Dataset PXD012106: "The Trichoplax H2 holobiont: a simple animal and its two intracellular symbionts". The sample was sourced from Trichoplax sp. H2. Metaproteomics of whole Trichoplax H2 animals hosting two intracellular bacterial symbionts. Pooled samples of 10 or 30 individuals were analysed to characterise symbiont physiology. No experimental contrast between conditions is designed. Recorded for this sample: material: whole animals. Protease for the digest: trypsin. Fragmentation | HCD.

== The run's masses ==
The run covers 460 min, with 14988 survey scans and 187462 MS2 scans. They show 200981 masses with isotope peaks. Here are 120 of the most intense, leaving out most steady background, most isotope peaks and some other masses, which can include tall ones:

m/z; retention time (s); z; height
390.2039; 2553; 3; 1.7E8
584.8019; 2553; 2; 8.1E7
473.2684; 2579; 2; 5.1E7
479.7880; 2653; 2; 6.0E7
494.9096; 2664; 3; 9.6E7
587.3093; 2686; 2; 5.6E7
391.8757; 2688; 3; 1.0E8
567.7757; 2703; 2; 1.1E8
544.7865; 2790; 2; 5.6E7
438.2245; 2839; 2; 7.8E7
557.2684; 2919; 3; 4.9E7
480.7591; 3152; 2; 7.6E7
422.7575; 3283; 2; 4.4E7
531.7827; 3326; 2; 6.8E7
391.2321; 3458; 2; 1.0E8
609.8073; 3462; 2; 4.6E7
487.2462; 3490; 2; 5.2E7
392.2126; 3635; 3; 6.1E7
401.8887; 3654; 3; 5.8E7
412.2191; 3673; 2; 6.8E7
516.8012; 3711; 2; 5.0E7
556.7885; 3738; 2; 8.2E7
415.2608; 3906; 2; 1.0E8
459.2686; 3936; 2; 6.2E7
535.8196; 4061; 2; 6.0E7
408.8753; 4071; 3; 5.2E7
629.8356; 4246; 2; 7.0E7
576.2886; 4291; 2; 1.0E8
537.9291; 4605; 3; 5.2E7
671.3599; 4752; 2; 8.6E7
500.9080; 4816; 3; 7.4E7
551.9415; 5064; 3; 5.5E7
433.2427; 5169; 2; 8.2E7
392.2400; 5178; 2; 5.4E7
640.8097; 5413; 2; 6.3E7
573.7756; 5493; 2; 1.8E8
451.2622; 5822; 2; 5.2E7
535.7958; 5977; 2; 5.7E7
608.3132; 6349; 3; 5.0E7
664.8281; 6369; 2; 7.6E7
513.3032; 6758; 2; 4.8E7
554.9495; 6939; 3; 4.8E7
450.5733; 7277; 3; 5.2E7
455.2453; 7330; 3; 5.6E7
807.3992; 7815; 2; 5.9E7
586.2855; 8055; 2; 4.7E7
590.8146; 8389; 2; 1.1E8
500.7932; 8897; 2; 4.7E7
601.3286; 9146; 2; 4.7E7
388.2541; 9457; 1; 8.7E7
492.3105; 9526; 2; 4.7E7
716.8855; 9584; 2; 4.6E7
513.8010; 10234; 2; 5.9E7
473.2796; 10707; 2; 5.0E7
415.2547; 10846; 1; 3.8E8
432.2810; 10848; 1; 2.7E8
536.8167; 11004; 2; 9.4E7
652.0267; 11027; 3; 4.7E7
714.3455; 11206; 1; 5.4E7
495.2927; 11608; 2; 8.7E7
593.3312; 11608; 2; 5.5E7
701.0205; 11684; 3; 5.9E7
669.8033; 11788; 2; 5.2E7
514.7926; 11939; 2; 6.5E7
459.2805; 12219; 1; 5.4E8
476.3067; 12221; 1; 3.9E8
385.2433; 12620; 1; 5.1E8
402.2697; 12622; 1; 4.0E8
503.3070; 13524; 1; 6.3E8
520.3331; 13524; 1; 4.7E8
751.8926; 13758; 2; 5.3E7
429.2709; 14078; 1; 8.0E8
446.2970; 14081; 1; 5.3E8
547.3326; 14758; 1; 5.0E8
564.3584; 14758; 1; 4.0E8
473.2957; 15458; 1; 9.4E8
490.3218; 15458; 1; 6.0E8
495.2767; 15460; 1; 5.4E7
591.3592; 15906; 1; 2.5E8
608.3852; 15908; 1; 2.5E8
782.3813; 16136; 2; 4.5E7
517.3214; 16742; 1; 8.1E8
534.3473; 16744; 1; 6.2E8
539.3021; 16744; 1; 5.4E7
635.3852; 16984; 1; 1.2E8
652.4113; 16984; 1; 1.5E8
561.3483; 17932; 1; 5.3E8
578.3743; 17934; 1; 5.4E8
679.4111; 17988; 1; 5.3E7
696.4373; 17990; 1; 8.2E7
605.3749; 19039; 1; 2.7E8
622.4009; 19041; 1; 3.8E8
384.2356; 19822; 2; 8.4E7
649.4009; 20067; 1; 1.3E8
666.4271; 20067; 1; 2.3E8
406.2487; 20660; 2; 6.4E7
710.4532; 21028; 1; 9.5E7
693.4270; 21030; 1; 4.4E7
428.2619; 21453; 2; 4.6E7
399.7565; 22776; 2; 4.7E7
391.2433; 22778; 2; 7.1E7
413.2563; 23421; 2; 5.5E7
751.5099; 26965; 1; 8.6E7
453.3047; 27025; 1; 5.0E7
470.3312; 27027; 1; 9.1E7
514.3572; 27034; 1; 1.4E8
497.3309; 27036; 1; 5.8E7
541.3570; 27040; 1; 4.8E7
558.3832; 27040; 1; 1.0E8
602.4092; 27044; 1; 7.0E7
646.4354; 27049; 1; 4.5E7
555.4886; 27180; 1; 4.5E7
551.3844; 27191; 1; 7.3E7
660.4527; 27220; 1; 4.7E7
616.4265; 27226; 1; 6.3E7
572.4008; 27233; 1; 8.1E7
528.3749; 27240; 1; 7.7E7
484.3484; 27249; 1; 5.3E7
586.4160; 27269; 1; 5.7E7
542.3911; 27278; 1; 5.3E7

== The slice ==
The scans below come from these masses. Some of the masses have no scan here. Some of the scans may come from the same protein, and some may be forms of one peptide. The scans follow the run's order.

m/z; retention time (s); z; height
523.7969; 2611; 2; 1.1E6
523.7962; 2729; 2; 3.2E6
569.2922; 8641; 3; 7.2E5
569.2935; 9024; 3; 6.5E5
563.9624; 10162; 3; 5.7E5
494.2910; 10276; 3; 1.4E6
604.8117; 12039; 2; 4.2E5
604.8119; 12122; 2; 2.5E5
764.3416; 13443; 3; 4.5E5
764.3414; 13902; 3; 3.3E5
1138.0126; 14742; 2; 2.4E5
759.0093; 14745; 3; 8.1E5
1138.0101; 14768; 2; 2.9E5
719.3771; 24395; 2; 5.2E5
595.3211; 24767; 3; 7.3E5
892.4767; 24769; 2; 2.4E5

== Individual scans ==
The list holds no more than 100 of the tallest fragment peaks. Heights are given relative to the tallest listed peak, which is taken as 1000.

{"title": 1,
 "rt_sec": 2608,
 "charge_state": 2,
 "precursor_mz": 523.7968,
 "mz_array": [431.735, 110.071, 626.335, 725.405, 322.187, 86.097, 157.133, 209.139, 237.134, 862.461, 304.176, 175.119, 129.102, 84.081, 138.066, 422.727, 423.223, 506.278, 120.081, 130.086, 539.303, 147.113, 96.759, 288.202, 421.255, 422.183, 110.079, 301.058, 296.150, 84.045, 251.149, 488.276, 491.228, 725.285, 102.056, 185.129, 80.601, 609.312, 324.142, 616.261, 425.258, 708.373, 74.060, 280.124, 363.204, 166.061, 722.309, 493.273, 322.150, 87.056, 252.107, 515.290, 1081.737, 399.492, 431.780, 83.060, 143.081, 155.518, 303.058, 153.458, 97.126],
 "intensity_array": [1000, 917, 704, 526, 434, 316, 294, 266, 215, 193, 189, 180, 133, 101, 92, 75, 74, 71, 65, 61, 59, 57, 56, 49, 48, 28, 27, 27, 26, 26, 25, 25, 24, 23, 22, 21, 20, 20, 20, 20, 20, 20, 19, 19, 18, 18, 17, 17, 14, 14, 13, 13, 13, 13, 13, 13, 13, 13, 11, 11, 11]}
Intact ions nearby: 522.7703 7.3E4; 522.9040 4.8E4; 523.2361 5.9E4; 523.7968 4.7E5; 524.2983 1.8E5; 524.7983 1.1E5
Peptide matches:
#1 ALHVSNHIR: tentative, 50%
#2 AIHVSNHIR: tentative, 50%
Explained peaks for the first candidate:
ion	m/z
Imm-L/I	86.097
Imm-N	87.056
Imm-H	110.071
a2	157.133
y1	175.119
b2	185.129
int(HV-CO)	209.139
int(HV)	237.134
int(LH)	251.149
int(NH)	252.107
y2	288.202
b3-H2O	304.176
b3	322.187
y6^2	363.204
b4	421.255
y7-H2O^2	422.727
y7-NH3^2	423.223
y3	425.258
y7^2	431.735
y8^2	488.276
y4	539.303
y5-NH3	609.312
y5	626.335
y6-NH3	708.373
y6	725.405
y7	862.461

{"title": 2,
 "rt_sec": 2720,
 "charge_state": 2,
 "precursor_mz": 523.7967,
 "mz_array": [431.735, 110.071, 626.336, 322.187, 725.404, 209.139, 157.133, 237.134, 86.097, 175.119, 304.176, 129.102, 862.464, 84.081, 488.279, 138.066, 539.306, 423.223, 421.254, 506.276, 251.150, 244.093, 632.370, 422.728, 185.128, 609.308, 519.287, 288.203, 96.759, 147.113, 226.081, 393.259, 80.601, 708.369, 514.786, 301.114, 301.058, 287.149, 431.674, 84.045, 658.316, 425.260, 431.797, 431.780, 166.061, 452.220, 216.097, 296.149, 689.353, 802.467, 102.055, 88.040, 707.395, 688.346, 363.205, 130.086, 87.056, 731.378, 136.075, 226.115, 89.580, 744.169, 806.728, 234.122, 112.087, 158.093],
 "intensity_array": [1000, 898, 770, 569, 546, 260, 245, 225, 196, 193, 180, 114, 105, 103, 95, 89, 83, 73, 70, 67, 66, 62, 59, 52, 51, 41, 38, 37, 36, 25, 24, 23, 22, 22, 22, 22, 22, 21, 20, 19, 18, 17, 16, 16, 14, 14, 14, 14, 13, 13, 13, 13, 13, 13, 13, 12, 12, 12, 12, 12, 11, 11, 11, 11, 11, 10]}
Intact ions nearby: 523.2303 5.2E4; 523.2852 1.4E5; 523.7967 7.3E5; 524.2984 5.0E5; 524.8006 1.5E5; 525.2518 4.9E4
Peptide matches:
#1 ALHVSNHIR: tentative, 50%
#2 AIHVSNHIR: tentative, 50%
Explained peaks for the first candidate:
ion	m/z
Imm-L/I	86.097
Imm-N	87.056
Imm-H	110.071
Imm-R-NH3	112.087
a2	157.133
y1-NH3	158.093
y1	175.119
b2	185.128
int(HV-CO)	209.139
int(HV)	237.134
int(LH)	251.150
y2	288.203
b3-H2O	304.176
b3	322.187
y6^2	363.205
a4	393.259
b4	421.254
y7-H2O^2	422.728
y7-NH3^2	423.223
y3	425.260
y7^2	431.735
y8^2	488.279
parent-H2O^2	514.786
y4	539.306
y5-NH3	609.308
y5	626.336
y6-H2O	707.395
y6	725.404
y7	862.464

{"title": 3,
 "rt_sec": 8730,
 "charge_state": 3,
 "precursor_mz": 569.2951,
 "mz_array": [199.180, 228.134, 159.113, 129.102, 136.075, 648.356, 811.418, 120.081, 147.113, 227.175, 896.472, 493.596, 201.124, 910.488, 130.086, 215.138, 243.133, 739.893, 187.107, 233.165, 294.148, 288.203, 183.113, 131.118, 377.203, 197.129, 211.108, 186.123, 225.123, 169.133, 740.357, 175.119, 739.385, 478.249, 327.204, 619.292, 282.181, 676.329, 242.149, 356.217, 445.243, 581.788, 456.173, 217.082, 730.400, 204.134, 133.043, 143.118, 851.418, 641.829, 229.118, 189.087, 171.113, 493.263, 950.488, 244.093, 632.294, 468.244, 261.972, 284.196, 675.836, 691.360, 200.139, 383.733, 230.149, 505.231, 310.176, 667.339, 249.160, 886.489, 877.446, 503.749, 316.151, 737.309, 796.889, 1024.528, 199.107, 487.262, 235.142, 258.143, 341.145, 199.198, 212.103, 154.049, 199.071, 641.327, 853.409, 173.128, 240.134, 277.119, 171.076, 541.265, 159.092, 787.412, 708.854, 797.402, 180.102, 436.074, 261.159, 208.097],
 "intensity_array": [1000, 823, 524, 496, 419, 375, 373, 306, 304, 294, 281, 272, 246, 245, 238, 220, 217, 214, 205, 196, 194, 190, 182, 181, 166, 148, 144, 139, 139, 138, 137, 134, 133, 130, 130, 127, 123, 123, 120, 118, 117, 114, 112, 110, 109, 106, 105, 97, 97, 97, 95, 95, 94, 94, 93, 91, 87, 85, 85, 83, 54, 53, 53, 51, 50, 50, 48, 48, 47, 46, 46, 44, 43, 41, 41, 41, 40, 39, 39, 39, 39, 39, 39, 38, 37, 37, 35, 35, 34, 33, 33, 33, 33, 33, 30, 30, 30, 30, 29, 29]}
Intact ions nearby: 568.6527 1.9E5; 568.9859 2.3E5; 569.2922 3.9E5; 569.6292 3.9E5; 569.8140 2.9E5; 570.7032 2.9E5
Peptide matches:
#1 ILELIDSGKAEGADM[Oxidation]K: confident, 99%
Explained peaks:
ion	m/z
y1-H2O	129.102
y1-NH3	130.086
y1	147.113
a2	199.180
b2	227.175
y2-CH4SO	230.149
y2-NH3	277.119
y2	294.148
b3	356.217
y10^2	505.231
y12^2	619.292
y13^2	675.836
y7	737.309
y14^2	740.357
y15^2	796.889

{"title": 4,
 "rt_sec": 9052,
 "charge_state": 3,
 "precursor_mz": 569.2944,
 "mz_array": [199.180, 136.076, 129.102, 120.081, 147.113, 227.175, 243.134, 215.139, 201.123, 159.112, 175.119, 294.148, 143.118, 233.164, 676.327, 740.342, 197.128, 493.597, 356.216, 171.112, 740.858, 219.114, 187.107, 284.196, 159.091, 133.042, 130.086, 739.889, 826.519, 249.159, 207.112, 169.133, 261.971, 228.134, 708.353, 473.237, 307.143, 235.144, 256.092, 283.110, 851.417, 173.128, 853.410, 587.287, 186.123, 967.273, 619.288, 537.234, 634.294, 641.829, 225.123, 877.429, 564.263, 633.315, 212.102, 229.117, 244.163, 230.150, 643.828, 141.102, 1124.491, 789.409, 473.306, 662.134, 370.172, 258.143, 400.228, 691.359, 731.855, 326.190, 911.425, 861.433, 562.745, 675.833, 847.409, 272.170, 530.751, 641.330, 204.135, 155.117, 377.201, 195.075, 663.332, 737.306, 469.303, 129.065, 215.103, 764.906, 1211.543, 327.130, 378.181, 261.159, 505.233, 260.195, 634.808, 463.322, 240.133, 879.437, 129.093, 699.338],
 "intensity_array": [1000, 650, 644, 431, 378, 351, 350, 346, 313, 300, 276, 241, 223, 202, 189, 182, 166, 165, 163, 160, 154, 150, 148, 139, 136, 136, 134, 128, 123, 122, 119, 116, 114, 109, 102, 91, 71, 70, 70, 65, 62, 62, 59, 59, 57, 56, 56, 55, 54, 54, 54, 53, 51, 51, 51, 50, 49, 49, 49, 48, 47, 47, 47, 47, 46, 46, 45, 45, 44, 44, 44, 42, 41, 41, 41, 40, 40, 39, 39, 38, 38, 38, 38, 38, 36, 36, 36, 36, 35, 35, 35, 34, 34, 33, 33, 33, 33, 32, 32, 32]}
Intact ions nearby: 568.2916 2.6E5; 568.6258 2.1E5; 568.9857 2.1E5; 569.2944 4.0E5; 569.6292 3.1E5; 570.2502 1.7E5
The same precursor as scan 3, but 5 min later. Recurring here: scan 3's b3, y1, y2, y7, y10^2, y12^2, y13^2 and y14^2.
Peptide matches:
#1 ILELIDSGKAEGADM[Oxidation]K: confident, 99%
Explained peaks:
ion	m/z
y1-H2O	129.102
y1-NH3	130.086
y1	147.113
a2	199.180
b2	227.175
y2-CH4SO	230.150
y2	294.148
b3	356.216
b4	469.303
y5-CH4SO	473.237
y10^2	505.233
y11-CH4SO^2	530.751
y5	537.234
y11^2	562.745
y12-CH4SO^2	587.287
y12^2	619.288
y13-CH4SO^2	643.828
y13^2	675.833
y14-CH4SO^2	708.353
y7	737.306
y14^2	740.342
y8-H2O	847.409
y11	1124.491

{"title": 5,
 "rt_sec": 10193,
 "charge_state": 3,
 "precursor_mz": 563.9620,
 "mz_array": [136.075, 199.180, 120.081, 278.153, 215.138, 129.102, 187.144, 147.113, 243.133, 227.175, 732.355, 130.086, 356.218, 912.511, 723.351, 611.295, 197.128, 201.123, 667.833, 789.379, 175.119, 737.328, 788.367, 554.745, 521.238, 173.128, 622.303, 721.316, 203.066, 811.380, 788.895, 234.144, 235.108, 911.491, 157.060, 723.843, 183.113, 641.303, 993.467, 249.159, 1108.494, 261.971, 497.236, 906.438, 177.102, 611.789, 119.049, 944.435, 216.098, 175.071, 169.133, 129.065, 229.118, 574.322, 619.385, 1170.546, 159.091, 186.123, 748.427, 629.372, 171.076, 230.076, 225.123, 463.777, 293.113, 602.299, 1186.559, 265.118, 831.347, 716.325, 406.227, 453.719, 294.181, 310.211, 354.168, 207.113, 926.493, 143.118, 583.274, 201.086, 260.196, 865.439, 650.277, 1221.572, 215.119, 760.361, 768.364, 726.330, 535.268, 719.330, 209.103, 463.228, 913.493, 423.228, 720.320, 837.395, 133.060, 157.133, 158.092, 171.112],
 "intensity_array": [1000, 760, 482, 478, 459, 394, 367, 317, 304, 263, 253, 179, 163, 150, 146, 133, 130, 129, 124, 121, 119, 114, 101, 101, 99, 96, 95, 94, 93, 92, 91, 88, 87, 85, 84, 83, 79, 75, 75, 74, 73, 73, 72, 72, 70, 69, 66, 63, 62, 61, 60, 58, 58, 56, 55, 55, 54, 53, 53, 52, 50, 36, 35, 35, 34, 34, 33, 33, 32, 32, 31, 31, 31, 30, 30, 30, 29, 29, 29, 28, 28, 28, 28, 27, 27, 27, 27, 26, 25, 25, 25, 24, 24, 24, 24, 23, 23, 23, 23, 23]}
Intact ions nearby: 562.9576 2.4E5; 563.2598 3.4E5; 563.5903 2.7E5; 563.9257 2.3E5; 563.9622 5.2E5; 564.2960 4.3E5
Compared with scan 4, the neutral mass is about 16.00 Da lighter. Shared peaks include scan 4's b2, b3 and y1. Moved by the same mass, divided by the ion's charge: that scan's y2 to 278.153, y5 to 521.238, y7 to 721.316, y10^2 to 497.236, y11 to 1108.494.
Peptide matches:
#1 ILELIDSGKAEGADMK: confident, 99%
Explained peaks:
ion	m/z
y1-H2O	129.102
y1-NH3	130.086
y1	147.113
a2	199.180
b2	227.175
y2	278.153
b3	356.218
y9^2	453.719
y10^2	497.236
y5	521.238
y11^2	554.745
y12^2	611.295
y6	650.277
y13^2	667.833
y7	721.316
y14-H2O^2	723.351
y14-NH3^2	723.843
y14^2	732.355
y15^2	788.895
y9	906.438
y10	993.467
y11	1108.494
y12	1221.572
Probably co-isolated: GFAHIDFYDSEATSK (3+, m/z 563.26): y2 234.144, y4 406.227, y5 535.268, y6 622.303, b6 641.303, y7 737.328, b7 788.367

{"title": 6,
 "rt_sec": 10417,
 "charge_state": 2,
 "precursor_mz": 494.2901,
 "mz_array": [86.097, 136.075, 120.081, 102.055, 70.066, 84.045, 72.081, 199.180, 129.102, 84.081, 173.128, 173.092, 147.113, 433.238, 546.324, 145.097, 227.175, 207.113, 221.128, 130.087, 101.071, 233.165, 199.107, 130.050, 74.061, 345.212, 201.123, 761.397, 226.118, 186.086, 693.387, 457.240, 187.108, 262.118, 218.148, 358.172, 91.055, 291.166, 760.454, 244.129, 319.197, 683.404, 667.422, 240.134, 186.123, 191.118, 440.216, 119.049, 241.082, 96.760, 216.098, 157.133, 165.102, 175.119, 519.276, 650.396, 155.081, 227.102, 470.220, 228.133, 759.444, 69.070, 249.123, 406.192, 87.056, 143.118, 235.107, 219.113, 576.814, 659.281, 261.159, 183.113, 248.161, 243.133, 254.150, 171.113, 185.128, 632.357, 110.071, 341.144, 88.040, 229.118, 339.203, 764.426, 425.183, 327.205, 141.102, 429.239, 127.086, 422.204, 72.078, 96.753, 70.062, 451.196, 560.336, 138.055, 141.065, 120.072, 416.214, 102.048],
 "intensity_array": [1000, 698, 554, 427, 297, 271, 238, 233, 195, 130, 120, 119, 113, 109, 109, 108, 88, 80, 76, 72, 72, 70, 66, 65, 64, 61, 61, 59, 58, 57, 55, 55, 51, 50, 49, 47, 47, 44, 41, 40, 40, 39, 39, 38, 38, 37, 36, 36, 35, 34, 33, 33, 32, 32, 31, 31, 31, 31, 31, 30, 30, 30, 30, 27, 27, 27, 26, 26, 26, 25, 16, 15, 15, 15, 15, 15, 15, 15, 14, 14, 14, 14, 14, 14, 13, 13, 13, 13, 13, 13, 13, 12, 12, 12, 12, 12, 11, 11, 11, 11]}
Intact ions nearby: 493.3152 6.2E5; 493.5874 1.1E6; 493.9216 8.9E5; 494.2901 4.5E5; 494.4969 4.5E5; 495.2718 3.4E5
Relative to scan 5, the neutral mass is about 702.30 Da lighter. Shared peaks include scan 5's b2 and y1. Moved by the same mass: that scan's y10 to 291.166 (y3 here), y11 to 406.192 (y4 here), y12 to 519.276 (y5 here).
Peptide matches:
#1 ILELIDSGK: confident, 99%
Explained peaks:
ion	m/z
Imm-E-H2O	84.045
Imm-K-NH3	84.081
Imm-L/I	86.097
Imm-D	88.040
Imm-E	102.055
y1-H2O	129.102
y1-NH3	130.087
y1	147.113
y2-H2O	186.123
y2-NH3	187.108
a2	199.180
b2	227.175
y3	291.166
y4	406.192
y5	519.276
y6	632.357
y7	761.397
Probably co-isolated: TAANVEEAFINTAK (3+, m/z 493.59): b2 173.092, y2 218.148, b3 244.129, y3 319.197, b4 358.172, y4 433.238, b5 457.240, y5 546.324, y6 693.387, y7 764.426

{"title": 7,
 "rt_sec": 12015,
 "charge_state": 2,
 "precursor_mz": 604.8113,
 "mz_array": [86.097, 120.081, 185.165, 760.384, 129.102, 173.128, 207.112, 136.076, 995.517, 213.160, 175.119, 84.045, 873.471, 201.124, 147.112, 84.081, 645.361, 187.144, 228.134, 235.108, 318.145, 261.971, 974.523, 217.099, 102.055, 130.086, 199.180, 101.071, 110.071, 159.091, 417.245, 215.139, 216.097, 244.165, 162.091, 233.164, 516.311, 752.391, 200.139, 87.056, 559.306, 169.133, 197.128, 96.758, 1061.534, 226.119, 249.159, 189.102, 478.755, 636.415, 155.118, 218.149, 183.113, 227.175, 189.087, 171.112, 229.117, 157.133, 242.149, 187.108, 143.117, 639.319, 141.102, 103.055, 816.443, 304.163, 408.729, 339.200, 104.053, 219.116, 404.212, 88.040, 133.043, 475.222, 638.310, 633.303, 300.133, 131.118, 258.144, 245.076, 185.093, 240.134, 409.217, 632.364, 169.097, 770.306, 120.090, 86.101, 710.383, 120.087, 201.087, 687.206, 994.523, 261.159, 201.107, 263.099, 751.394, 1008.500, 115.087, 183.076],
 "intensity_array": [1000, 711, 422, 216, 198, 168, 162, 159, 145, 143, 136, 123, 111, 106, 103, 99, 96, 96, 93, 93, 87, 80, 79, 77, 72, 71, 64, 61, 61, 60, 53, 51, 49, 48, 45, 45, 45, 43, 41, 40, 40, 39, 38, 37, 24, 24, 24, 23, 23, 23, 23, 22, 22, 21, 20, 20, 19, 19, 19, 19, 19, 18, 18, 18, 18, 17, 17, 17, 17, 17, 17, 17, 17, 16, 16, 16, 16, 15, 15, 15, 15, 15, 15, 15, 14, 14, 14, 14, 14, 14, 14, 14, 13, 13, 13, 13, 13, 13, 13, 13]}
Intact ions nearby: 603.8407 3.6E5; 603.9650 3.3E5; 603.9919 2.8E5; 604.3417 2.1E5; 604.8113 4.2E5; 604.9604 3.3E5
Peptide matches:
#1 FSTIDEVIER: confident, 99%
Explained peaks:
ion	m/z
Imm-E-H2O	84.045
Imm-L/I	86.097
Imm-D	88.040
Imm-E	102.055
Imm-F	120.081
y1	175.119
int(TI-CO)	187.144
int(ST)	189.087
int(TI-H2O)	197.128
int(ID-CO)	201.124
a2	207.112
int(TI)	215.139
b2-H2O	217.099
int(ID)	229.117
b2	235.108
int(DE)	245.076
y2	304.163
b3-H2O	318.145
y3	417.245
y8-H2O^2	478.755
y4	516.311
y5	645.361
y6	760.384
y7	873.471
y8	974.523
y9	1061.534
Probably co-isolated: VIGSVISFADAK (2+, m/z 603.84): y1 147.112, b2 213.160, y2 218.149, y4 404.212, y6 638.310, y7 751.394, y10 994.523

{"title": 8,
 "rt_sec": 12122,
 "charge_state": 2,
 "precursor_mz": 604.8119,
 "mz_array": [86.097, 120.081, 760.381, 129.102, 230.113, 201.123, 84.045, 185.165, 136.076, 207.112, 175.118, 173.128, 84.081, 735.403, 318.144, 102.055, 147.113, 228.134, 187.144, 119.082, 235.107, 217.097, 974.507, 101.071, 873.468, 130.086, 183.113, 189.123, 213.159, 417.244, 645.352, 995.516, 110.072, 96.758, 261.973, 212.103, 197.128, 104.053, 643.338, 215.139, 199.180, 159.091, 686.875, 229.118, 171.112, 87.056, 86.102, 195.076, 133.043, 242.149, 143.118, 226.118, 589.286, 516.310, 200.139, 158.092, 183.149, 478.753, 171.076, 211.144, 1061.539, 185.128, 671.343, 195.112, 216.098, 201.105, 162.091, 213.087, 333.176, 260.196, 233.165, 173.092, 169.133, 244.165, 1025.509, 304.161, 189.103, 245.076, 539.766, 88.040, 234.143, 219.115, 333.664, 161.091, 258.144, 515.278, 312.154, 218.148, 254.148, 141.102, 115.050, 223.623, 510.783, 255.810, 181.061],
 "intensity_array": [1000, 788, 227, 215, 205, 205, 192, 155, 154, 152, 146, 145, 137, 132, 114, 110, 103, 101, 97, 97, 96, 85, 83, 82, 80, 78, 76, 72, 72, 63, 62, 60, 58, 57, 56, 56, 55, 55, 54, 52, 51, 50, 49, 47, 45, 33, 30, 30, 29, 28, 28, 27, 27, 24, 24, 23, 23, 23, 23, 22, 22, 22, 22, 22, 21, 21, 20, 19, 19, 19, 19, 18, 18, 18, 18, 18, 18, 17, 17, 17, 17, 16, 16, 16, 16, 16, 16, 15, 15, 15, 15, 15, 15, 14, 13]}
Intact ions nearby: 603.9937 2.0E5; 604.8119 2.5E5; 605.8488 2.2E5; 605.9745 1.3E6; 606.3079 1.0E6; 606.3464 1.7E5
Same precursor as scan 7, but 2 min later. Recurring here: scan 7's y2, y3, y4, y5, y6, y7, y8 and y9.
Peptide matches:
#1 FSTIDEVIER: confident, 99%
Explained peaks:
ion	m/z
Imm-E-H2O	84.045
Imm-L/I	86.097
Imm-D	88.040
Imm-E	102.055
Imm-F	120.081
y1-NH3	158.092
y1	175.118
int(VI-CO)	185.165
int(TI-CO)	187.144
int(TI-H2O)	197.128
int(ID-CO)	201.123
a2	207.112
int(VI)	213.159
int(TI)	215.139
b2-H2O	217.097
int(ID)	229.118
b2	235.107
int(DE)	245.076
y2	304.161
b3-H2O	318.144
y3	417.244
y8-H2O^2	478.753
y4	516.310
y5	645.352
y6	760.381
y7	873.468
y8	974.507
y9	1061.539

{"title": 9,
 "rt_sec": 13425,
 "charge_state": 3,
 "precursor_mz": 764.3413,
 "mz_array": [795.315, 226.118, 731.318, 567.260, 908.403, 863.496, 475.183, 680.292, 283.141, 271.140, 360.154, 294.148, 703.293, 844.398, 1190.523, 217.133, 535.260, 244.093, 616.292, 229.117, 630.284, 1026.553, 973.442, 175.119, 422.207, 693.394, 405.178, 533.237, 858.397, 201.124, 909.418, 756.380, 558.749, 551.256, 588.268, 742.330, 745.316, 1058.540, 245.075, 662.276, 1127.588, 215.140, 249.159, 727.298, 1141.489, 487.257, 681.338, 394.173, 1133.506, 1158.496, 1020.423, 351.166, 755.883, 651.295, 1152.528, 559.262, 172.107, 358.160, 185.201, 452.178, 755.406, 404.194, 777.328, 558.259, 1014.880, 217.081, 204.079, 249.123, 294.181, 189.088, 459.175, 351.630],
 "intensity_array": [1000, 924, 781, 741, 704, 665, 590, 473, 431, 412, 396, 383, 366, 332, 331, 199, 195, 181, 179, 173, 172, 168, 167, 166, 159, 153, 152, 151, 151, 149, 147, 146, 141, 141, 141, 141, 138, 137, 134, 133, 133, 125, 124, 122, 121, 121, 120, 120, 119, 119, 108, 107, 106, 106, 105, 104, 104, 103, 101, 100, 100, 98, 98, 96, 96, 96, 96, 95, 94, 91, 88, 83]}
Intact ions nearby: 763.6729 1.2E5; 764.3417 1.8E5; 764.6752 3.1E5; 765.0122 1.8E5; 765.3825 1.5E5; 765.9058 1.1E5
Peptide matches:
#1 VGNPFDDIDQGPQIDEEQM[Oxidation]K: confident, 99%
Explained peaks:
ion	m/z
int(DI-CO)	201.124
int(DE-CO)	217.081
int(PQ)	226.118
int(DI)	229.117
int(DQ)	244.093
int(DE)	245.075
b3	271.140
int(QGP)	283.141
y2	294.148
b4-NH3	351.166
int(IDE)	358.160
int(PFD)	360.154
y3-H2O	404.194
y3-NH3	405.178
y3	422.207
int(DDID)	459.175
int(PFDD)	475.183
y4-H2O	533.237
y9-CH4SO^2	535.260
y4	551.256
y9-H2O^2	558.259
y9-NH3^2	558.749
y9^2	567.260
int(PFDDI)	588.268
y5-CH4SO	616.292
b6	630.284
y11-NH3^2	651.295
y5-H2O	662.276
y5	680.292
int(PFDDID)	703.293
b7-H2O	727.298
y19^3	731.318
b7	745.316
y6	795.315
b8	858.397
y7	908.403
y9	1133.506
b11-NH3	1141.489
b11	1158.496
y10	1190.523

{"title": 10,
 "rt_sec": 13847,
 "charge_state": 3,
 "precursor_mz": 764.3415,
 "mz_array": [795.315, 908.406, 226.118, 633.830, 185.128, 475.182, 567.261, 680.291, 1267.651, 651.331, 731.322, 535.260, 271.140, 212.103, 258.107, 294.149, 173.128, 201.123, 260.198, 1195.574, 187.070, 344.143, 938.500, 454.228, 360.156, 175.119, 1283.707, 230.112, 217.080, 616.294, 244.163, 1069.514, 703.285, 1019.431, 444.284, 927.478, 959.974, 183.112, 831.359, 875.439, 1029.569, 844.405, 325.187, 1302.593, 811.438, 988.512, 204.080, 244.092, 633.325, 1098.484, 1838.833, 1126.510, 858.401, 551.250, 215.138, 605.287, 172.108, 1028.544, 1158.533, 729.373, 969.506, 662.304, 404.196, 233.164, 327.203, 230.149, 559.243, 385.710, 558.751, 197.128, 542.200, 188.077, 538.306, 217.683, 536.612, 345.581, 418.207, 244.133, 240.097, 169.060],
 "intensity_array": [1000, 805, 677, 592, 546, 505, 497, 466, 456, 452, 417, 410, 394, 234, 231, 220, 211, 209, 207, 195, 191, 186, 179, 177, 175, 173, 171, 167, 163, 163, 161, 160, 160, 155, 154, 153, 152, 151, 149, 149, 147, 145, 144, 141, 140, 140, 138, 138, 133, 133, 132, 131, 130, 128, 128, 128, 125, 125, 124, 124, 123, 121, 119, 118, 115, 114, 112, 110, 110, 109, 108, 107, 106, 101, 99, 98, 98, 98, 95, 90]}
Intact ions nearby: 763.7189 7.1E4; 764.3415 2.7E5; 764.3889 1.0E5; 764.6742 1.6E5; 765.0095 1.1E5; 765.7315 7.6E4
The same precursor as scan 9, but 7 min later. Recurring here: that scan's b8, y2, y4, y5, y6, y7, y9^2 and y19^3.
Peptide matches:
#1 VGNPFDDIDQGPQIDEEQM[Oxidation]K: fairly confident, 90%
Explained peaks:
ion	m/z
y2-CH4SO	230.149
b3	271.140
y2	294.149
int(DDI)	344.143
int(PFD)	360.156
y3-H2O	404.196
int(PQID)	454.228
int(PFDD)	475.182
y9-CH4SO^2	535.260
y4	551.250
y9-NH3^2	558.751
y9^2	567.261
y5-CH4SO	616.294
y5	680.291
y19^3	731.322
y6	795.315
y14^2	831.359
y7-CH4SO	844.405
b8	858.401
y7	908.406
y8-NH3	1019.431
y9-CH4SO	1069.514

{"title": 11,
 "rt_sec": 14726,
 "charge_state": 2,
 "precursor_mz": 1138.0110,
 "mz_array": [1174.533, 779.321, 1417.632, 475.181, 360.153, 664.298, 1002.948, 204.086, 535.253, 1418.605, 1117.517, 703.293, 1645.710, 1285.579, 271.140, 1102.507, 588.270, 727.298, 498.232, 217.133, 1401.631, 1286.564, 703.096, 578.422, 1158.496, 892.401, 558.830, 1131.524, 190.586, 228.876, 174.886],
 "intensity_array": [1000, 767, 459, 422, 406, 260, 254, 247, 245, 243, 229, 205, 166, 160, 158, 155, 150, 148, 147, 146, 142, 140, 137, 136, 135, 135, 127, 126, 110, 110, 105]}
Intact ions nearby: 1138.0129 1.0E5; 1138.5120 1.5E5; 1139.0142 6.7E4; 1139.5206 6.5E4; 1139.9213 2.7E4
Against scan 9, the neutral mass is about 15.99 Da lighter. Shared peaks include scan 9's b3 and b11. Shifted by that mass: scan 9's y4 to 535.253, y5 to 664.298, y6 to 779.321, y7 to 892.401, y9 to 1117.517.
Peptide matches:
#1 VGNPFDDIDQGPQIDEEQMK: fairly confident, 90%
Explained peaks:
ion	m/z
b3	271.140
int(PFD)	360.153
int(PFDD)	475.181
b5-NH3	498.232
y4	535.253
y5	664.298
int(PFDDID)	703.293
b7-H2O	727.298
y6	779.321
y7	892.401
y17^2	1002.948
y9	1117.517
b11	1158.496
y10	1174.533
y11-NH3	1285.579
y12	1417.632
y14	1645.710

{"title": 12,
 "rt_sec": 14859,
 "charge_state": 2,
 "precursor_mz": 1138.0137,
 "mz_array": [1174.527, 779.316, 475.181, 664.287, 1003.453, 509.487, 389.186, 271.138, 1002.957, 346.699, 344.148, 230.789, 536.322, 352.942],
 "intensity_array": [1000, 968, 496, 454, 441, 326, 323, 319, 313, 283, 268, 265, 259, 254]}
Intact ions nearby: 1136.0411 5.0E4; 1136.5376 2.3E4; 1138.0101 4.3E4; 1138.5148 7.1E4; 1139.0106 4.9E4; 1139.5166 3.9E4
Same precursor as scan 11, but 2 min later. The peaks in common include scan 11's b3, y5, y6 and y10.
Peptide matches:
#1 VGNPFDDIDQGPQIDEEQMK: tentative, 60%
Explained peaks:
ion	m/z
b3	271.138
y3-NH3	389.186
y5	664.287
y6	779.316
y10	1174.527

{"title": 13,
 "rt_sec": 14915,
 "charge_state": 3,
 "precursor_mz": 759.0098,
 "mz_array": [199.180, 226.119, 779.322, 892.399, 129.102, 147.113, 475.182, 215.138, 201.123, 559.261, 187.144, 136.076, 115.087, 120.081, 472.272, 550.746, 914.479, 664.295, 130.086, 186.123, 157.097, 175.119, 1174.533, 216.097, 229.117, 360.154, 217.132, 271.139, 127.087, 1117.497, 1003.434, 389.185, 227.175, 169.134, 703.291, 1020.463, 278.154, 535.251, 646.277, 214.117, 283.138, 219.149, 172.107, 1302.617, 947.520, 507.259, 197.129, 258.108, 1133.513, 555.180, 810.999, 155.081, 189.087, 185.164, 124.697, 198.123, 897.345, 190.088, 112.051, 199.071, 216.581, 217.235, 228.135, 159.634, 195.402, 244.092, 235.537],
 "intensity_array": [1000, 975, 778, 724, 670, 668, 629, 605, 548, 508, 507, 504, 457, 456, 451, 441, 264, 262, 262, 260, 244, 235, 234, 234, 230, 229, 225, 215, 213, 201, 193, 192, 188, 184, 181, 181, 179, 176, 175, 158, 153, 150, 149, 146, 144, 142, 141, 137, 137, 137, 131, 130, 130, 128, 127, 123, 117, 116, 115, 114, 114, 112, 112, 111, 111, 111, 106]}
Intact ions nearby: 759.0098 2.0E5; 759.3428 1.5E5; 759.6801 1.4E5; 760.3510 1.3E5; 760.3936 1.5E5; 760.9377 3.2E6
Same neutral mass as scan 11, at another charge, but 3 min later. Recurring here: scan 11's b3, y4, y5, y6, y7, y9 and y10.
Peptide matches:
#1 VGNPFDDIDQGPQIDEEQMK: confident, 99%
Explained peaks:
ion	m/z
Imm-F	120.081
a2	129.102
y1-NH3	130.086
y1	147.113
b2	157.097
b3	271.139
y2	278.154
int(QGP)	283.138
int(PFD)	360.154
y3-NH3	389.185
int(PFDD)	475.182
y4	535.251
y9-NH3^2	550.746
y9^2	559.261
y5-H2O	646.277
y5	664.295
int(PFDDID)	703.291
y6	779.322
y7	892.399
y8-NH3	1003.434
y8	1020.463
y9	1117.497
y10	1174.533
y11	1302.617

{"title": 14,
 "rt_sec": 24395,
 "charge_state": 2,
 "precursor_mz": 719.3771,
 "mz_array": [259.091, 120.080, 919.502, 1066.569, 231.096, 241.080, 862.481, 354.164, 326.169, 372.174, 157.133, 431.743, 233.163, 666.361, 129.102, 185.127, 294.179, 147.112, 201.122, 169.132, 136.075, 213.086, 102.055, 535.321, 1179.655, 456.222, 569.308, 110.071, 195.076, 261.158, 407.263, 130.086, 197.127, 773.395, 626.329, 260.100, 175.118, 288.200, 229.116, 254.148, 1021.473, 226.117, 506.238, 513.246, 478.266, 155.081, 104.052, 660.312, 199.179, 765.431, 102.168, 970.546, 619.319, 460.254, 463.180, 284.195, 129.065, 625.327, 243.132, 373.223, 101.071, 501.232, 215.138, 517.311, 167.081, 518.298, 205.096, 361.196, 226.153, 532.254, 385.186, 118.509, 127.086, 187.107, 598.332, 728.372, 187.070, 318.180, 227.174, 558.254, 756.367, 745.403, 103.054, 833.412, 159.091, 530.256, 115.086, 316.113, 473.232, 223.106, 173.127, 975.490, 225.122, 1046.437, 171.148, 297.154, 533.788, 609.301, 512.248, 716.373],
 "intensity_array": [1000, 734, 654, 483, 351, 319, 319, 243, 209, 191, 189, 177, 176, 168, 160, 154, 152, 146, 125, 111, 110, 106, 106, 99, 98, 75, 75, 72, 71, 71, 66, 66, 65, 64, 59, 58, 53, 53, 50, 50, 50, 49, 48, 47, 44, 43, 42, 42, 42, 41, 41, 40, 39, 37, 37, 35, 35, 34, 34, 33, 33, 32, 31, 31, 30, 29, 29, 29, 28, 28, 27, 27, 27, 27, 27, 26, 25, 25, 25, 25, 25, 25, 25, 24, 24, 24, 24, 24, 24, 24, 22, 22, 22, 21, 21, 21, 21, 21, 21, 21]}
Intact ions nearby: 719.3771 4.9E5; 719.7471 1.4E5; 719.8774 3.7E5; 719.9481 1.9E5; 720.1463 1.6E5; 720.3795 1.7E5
Peptide matches:
#1 EEIFGPVMQIFK: confident, 99%
Explained peaks:
ion	m/z
Imm-Q	101.071
a1	102.055
Imm-M	104.052
Imm-F	120.080
int(GP-CO)	127.086
y1-H2O	129.102
y1-NH3	130.086
y1	147.112
int(GP)	155.081
int(PV-CO)	169.132
int(PV)	197.127
int(FG)	205.096
int(EI-CO)	215.138
int(EI-H2O)	225.122
a2	231.096
int(IF-CO)	233.163
b2-H2O	241.080
int(EI)	243.132
int(GPV)	254.148
b2	259.091
int(IF)	261.158
y2	294.179
int(IFG)	318.180
b3-H2O	354.164
b3	372.174
int(GPVM)	385.186
y3	407.263
y7^2	431.743
int(PVMQ)	456.222
y8^2	460.254
b4-H2O	501.232
y4-H2O	517.311
y4-NH3	518.298
y9^2	533.788
y4	535.321
b5-H2O	558.254
int(PVMQI)	569.308
y5	666.361
int(PVMQIF)	716.373
y6	765.431
y7	862.481
y8	919.502
y9	1066.569
y10	1179.655

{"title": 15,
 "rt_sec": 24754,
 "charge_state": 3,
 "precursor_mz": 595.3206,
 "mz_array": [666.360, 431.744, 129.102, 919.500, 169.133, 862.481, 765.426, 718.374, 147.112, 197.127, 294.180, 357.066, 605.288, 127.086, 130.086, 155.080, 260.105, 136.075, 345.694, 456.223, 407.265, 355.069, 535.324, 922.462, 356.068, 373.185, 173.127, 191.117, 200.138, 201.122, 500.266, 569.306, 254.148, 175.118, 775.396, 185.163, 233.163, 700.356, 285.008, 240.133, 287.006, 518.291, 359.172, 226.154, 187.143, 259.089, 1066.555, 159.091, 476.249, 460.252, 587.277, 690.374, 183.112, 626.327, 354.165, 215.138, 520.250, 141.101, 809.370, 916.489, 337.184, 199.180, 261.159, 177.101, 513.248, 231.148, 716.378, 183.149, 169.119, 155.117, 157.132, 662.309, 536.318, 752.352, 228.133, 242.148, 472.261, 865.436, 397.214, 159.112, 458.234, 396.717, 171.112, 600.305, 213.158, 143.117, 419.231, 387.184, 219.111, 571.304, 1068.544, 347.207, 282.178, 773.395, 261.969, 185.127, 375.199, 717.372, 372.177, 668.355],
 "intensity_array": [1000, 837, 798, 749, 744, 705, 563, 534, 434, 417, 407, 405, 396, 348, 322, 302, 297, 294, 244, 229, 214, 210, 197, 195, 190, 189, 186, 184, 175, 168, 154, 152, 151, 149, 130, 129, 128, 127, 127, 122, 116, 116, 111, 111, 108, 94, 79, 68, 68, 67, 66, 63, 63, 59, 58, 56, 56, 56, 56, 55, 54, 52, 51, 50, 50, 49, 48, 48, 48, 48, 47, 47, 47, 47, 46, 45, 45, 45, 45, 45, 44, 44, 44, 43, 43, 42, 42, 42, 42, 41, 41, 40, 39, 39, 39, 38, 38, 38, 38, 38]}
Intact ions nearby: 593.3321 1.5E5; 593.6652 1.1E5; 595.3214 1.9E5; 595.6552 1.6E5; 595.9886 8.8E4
Compared with scan 14, this peptide measures about 346.20 Da heavier. The peaks in common include scan 14's y4, y5, y6, y7, y7^2, y8, y8^2 and y9. Moved by the same mass: that scan's b2 to 605.288 (b5 here), b3 to 718.374 (b6 here).
Peptide matches:
#1 FAKEEIFGPVMQIFK: confident, 99%
Explained peaks:
ion	m/z
int(GP-CO)	127.086
y1-H2O	129.102
y1-NH3	130.086
y1	147.112
int(GP)	155.080
int(PV-CO)	169.133
a2	191.117
int(PV)	197.127
int(AK)	200.138
b2	219.111
int(IF-CO)	233.163
int(QI)	242.148
int(GPV)	254.148
int(EE)	259.089
int(MQ)	260.105
int(IF)	261.159
y2	294.180
b3	347.207
int(EEI-H2O)	354.165
int(VMQ)	359.172
int(EEI)	372.177
int(MQI)	373.185
int(KEE)	387.184
y3	407.265
y7^2	431.744
int(PVMQ)	456.223
b4-H2O	458.234
y8^2	460.252
b4	476.249
int(KEEI)	500.266
y4-NH3	518.291
y4	535.324
int(PVMQI)	569.306
b5-H2O	587.277
b5	605.288
y5	666.360
a6	690.374
b6-H2O	700.356
int(PVMQIF)	716.378
b6	718.374
y6	765.426
y7	862.481
b7	865.436
y8	919.500
b8	922.462
y9	1066.555

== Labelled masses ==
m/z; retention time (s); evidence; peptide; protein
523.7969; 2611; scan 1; ALHVSNHIR (I or L uncertain); Aldehyde dehydrogenase domain-containing protein (B3RSM9)
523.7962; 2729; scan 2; ALHVSNHIR (I or L uncertain); Aldehyde dehydrogenase domain-containing protein (B3RSM9)
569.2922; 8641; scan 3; ILELIDSGKAEGADM[Oxidation]K; Aldehyde dehydrogenase domain-containing protein (B3RSM9)
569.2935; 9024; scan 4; ILELIDSGKAEGADM[Oxidation]K; Aldehyde dehydrogenase domain-containing protein (B3RSM9)
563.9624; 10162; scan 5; ILELIDSGKAEGADMK; Aldehyde dehydrogenase domain-containing protein (B3RSM9)
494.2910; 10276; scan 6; ILELIDSGK; Aldehyde dehydrogenase domain-containing protein (B3RSM9)
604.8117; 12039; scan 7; FSTIDEVIER; Aldehyde dehydrogenase domain-containing protein (B3RSM9)
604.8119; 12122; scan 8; FSTIDEVIER; Aldehyde dehydrogenase domain-containing protein (B3RSM9)
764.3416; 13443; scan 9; VGNPFDDIDQGPQIDEEQM[Oxidation]K; Aldehyde dehydrogenase domain-containing protein (B3RSM9)
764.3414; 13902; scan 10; VGNPFDDIDQGPQIDEEQM[Oxidation]K; Aldehyde dehydrogenase domain-containing protein (B3RSM9)
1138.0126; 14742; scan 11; VGNPFDDIDQGPQIDEEQMK; Aldehyde dehydrogenase domain-containing protein (B3RSM9)
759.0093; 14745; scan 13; VGNPFDDIDQGPQIDEEQMK; Aldehyde dehydrogenase domain-containing protein (B3RSM9)
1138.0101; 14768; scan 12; VGNPFDDIDQGPQIDEEQMK (uncertain); Aldehyde dehydrogenase domain-containing protein (B3RSM9), if the peptide is right
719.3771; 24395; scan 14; EEIFGPVMQIFK; Aldehyde dehydrogenase domain-containing protein (B3RSM9)
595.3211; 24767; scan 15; FAKEEIFGPVMQIFK; Aldehyde dehydrogenase domain-containing protein (B3RSM9)
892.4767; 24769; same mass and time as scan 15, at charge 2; FAKEEIFGPVMQIFK; Aldehyde dehydrogenase domain-containing protein (B3RSM9)

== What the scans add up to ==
- Scans 1, 2, 3, 4, 5, 6, 7, 8, 9, 10, 11, 13, 14 and 15: 7 peptides of Aldehyde dehydrogenase domain-containing protein (TRIADDRAFT_37388, B3RSM9, Trichoplax adhaerens). These scans cover residues 325-344, 346-361, 388-412 and 432-440 of its 494 residues. Scan 12 may belong here too.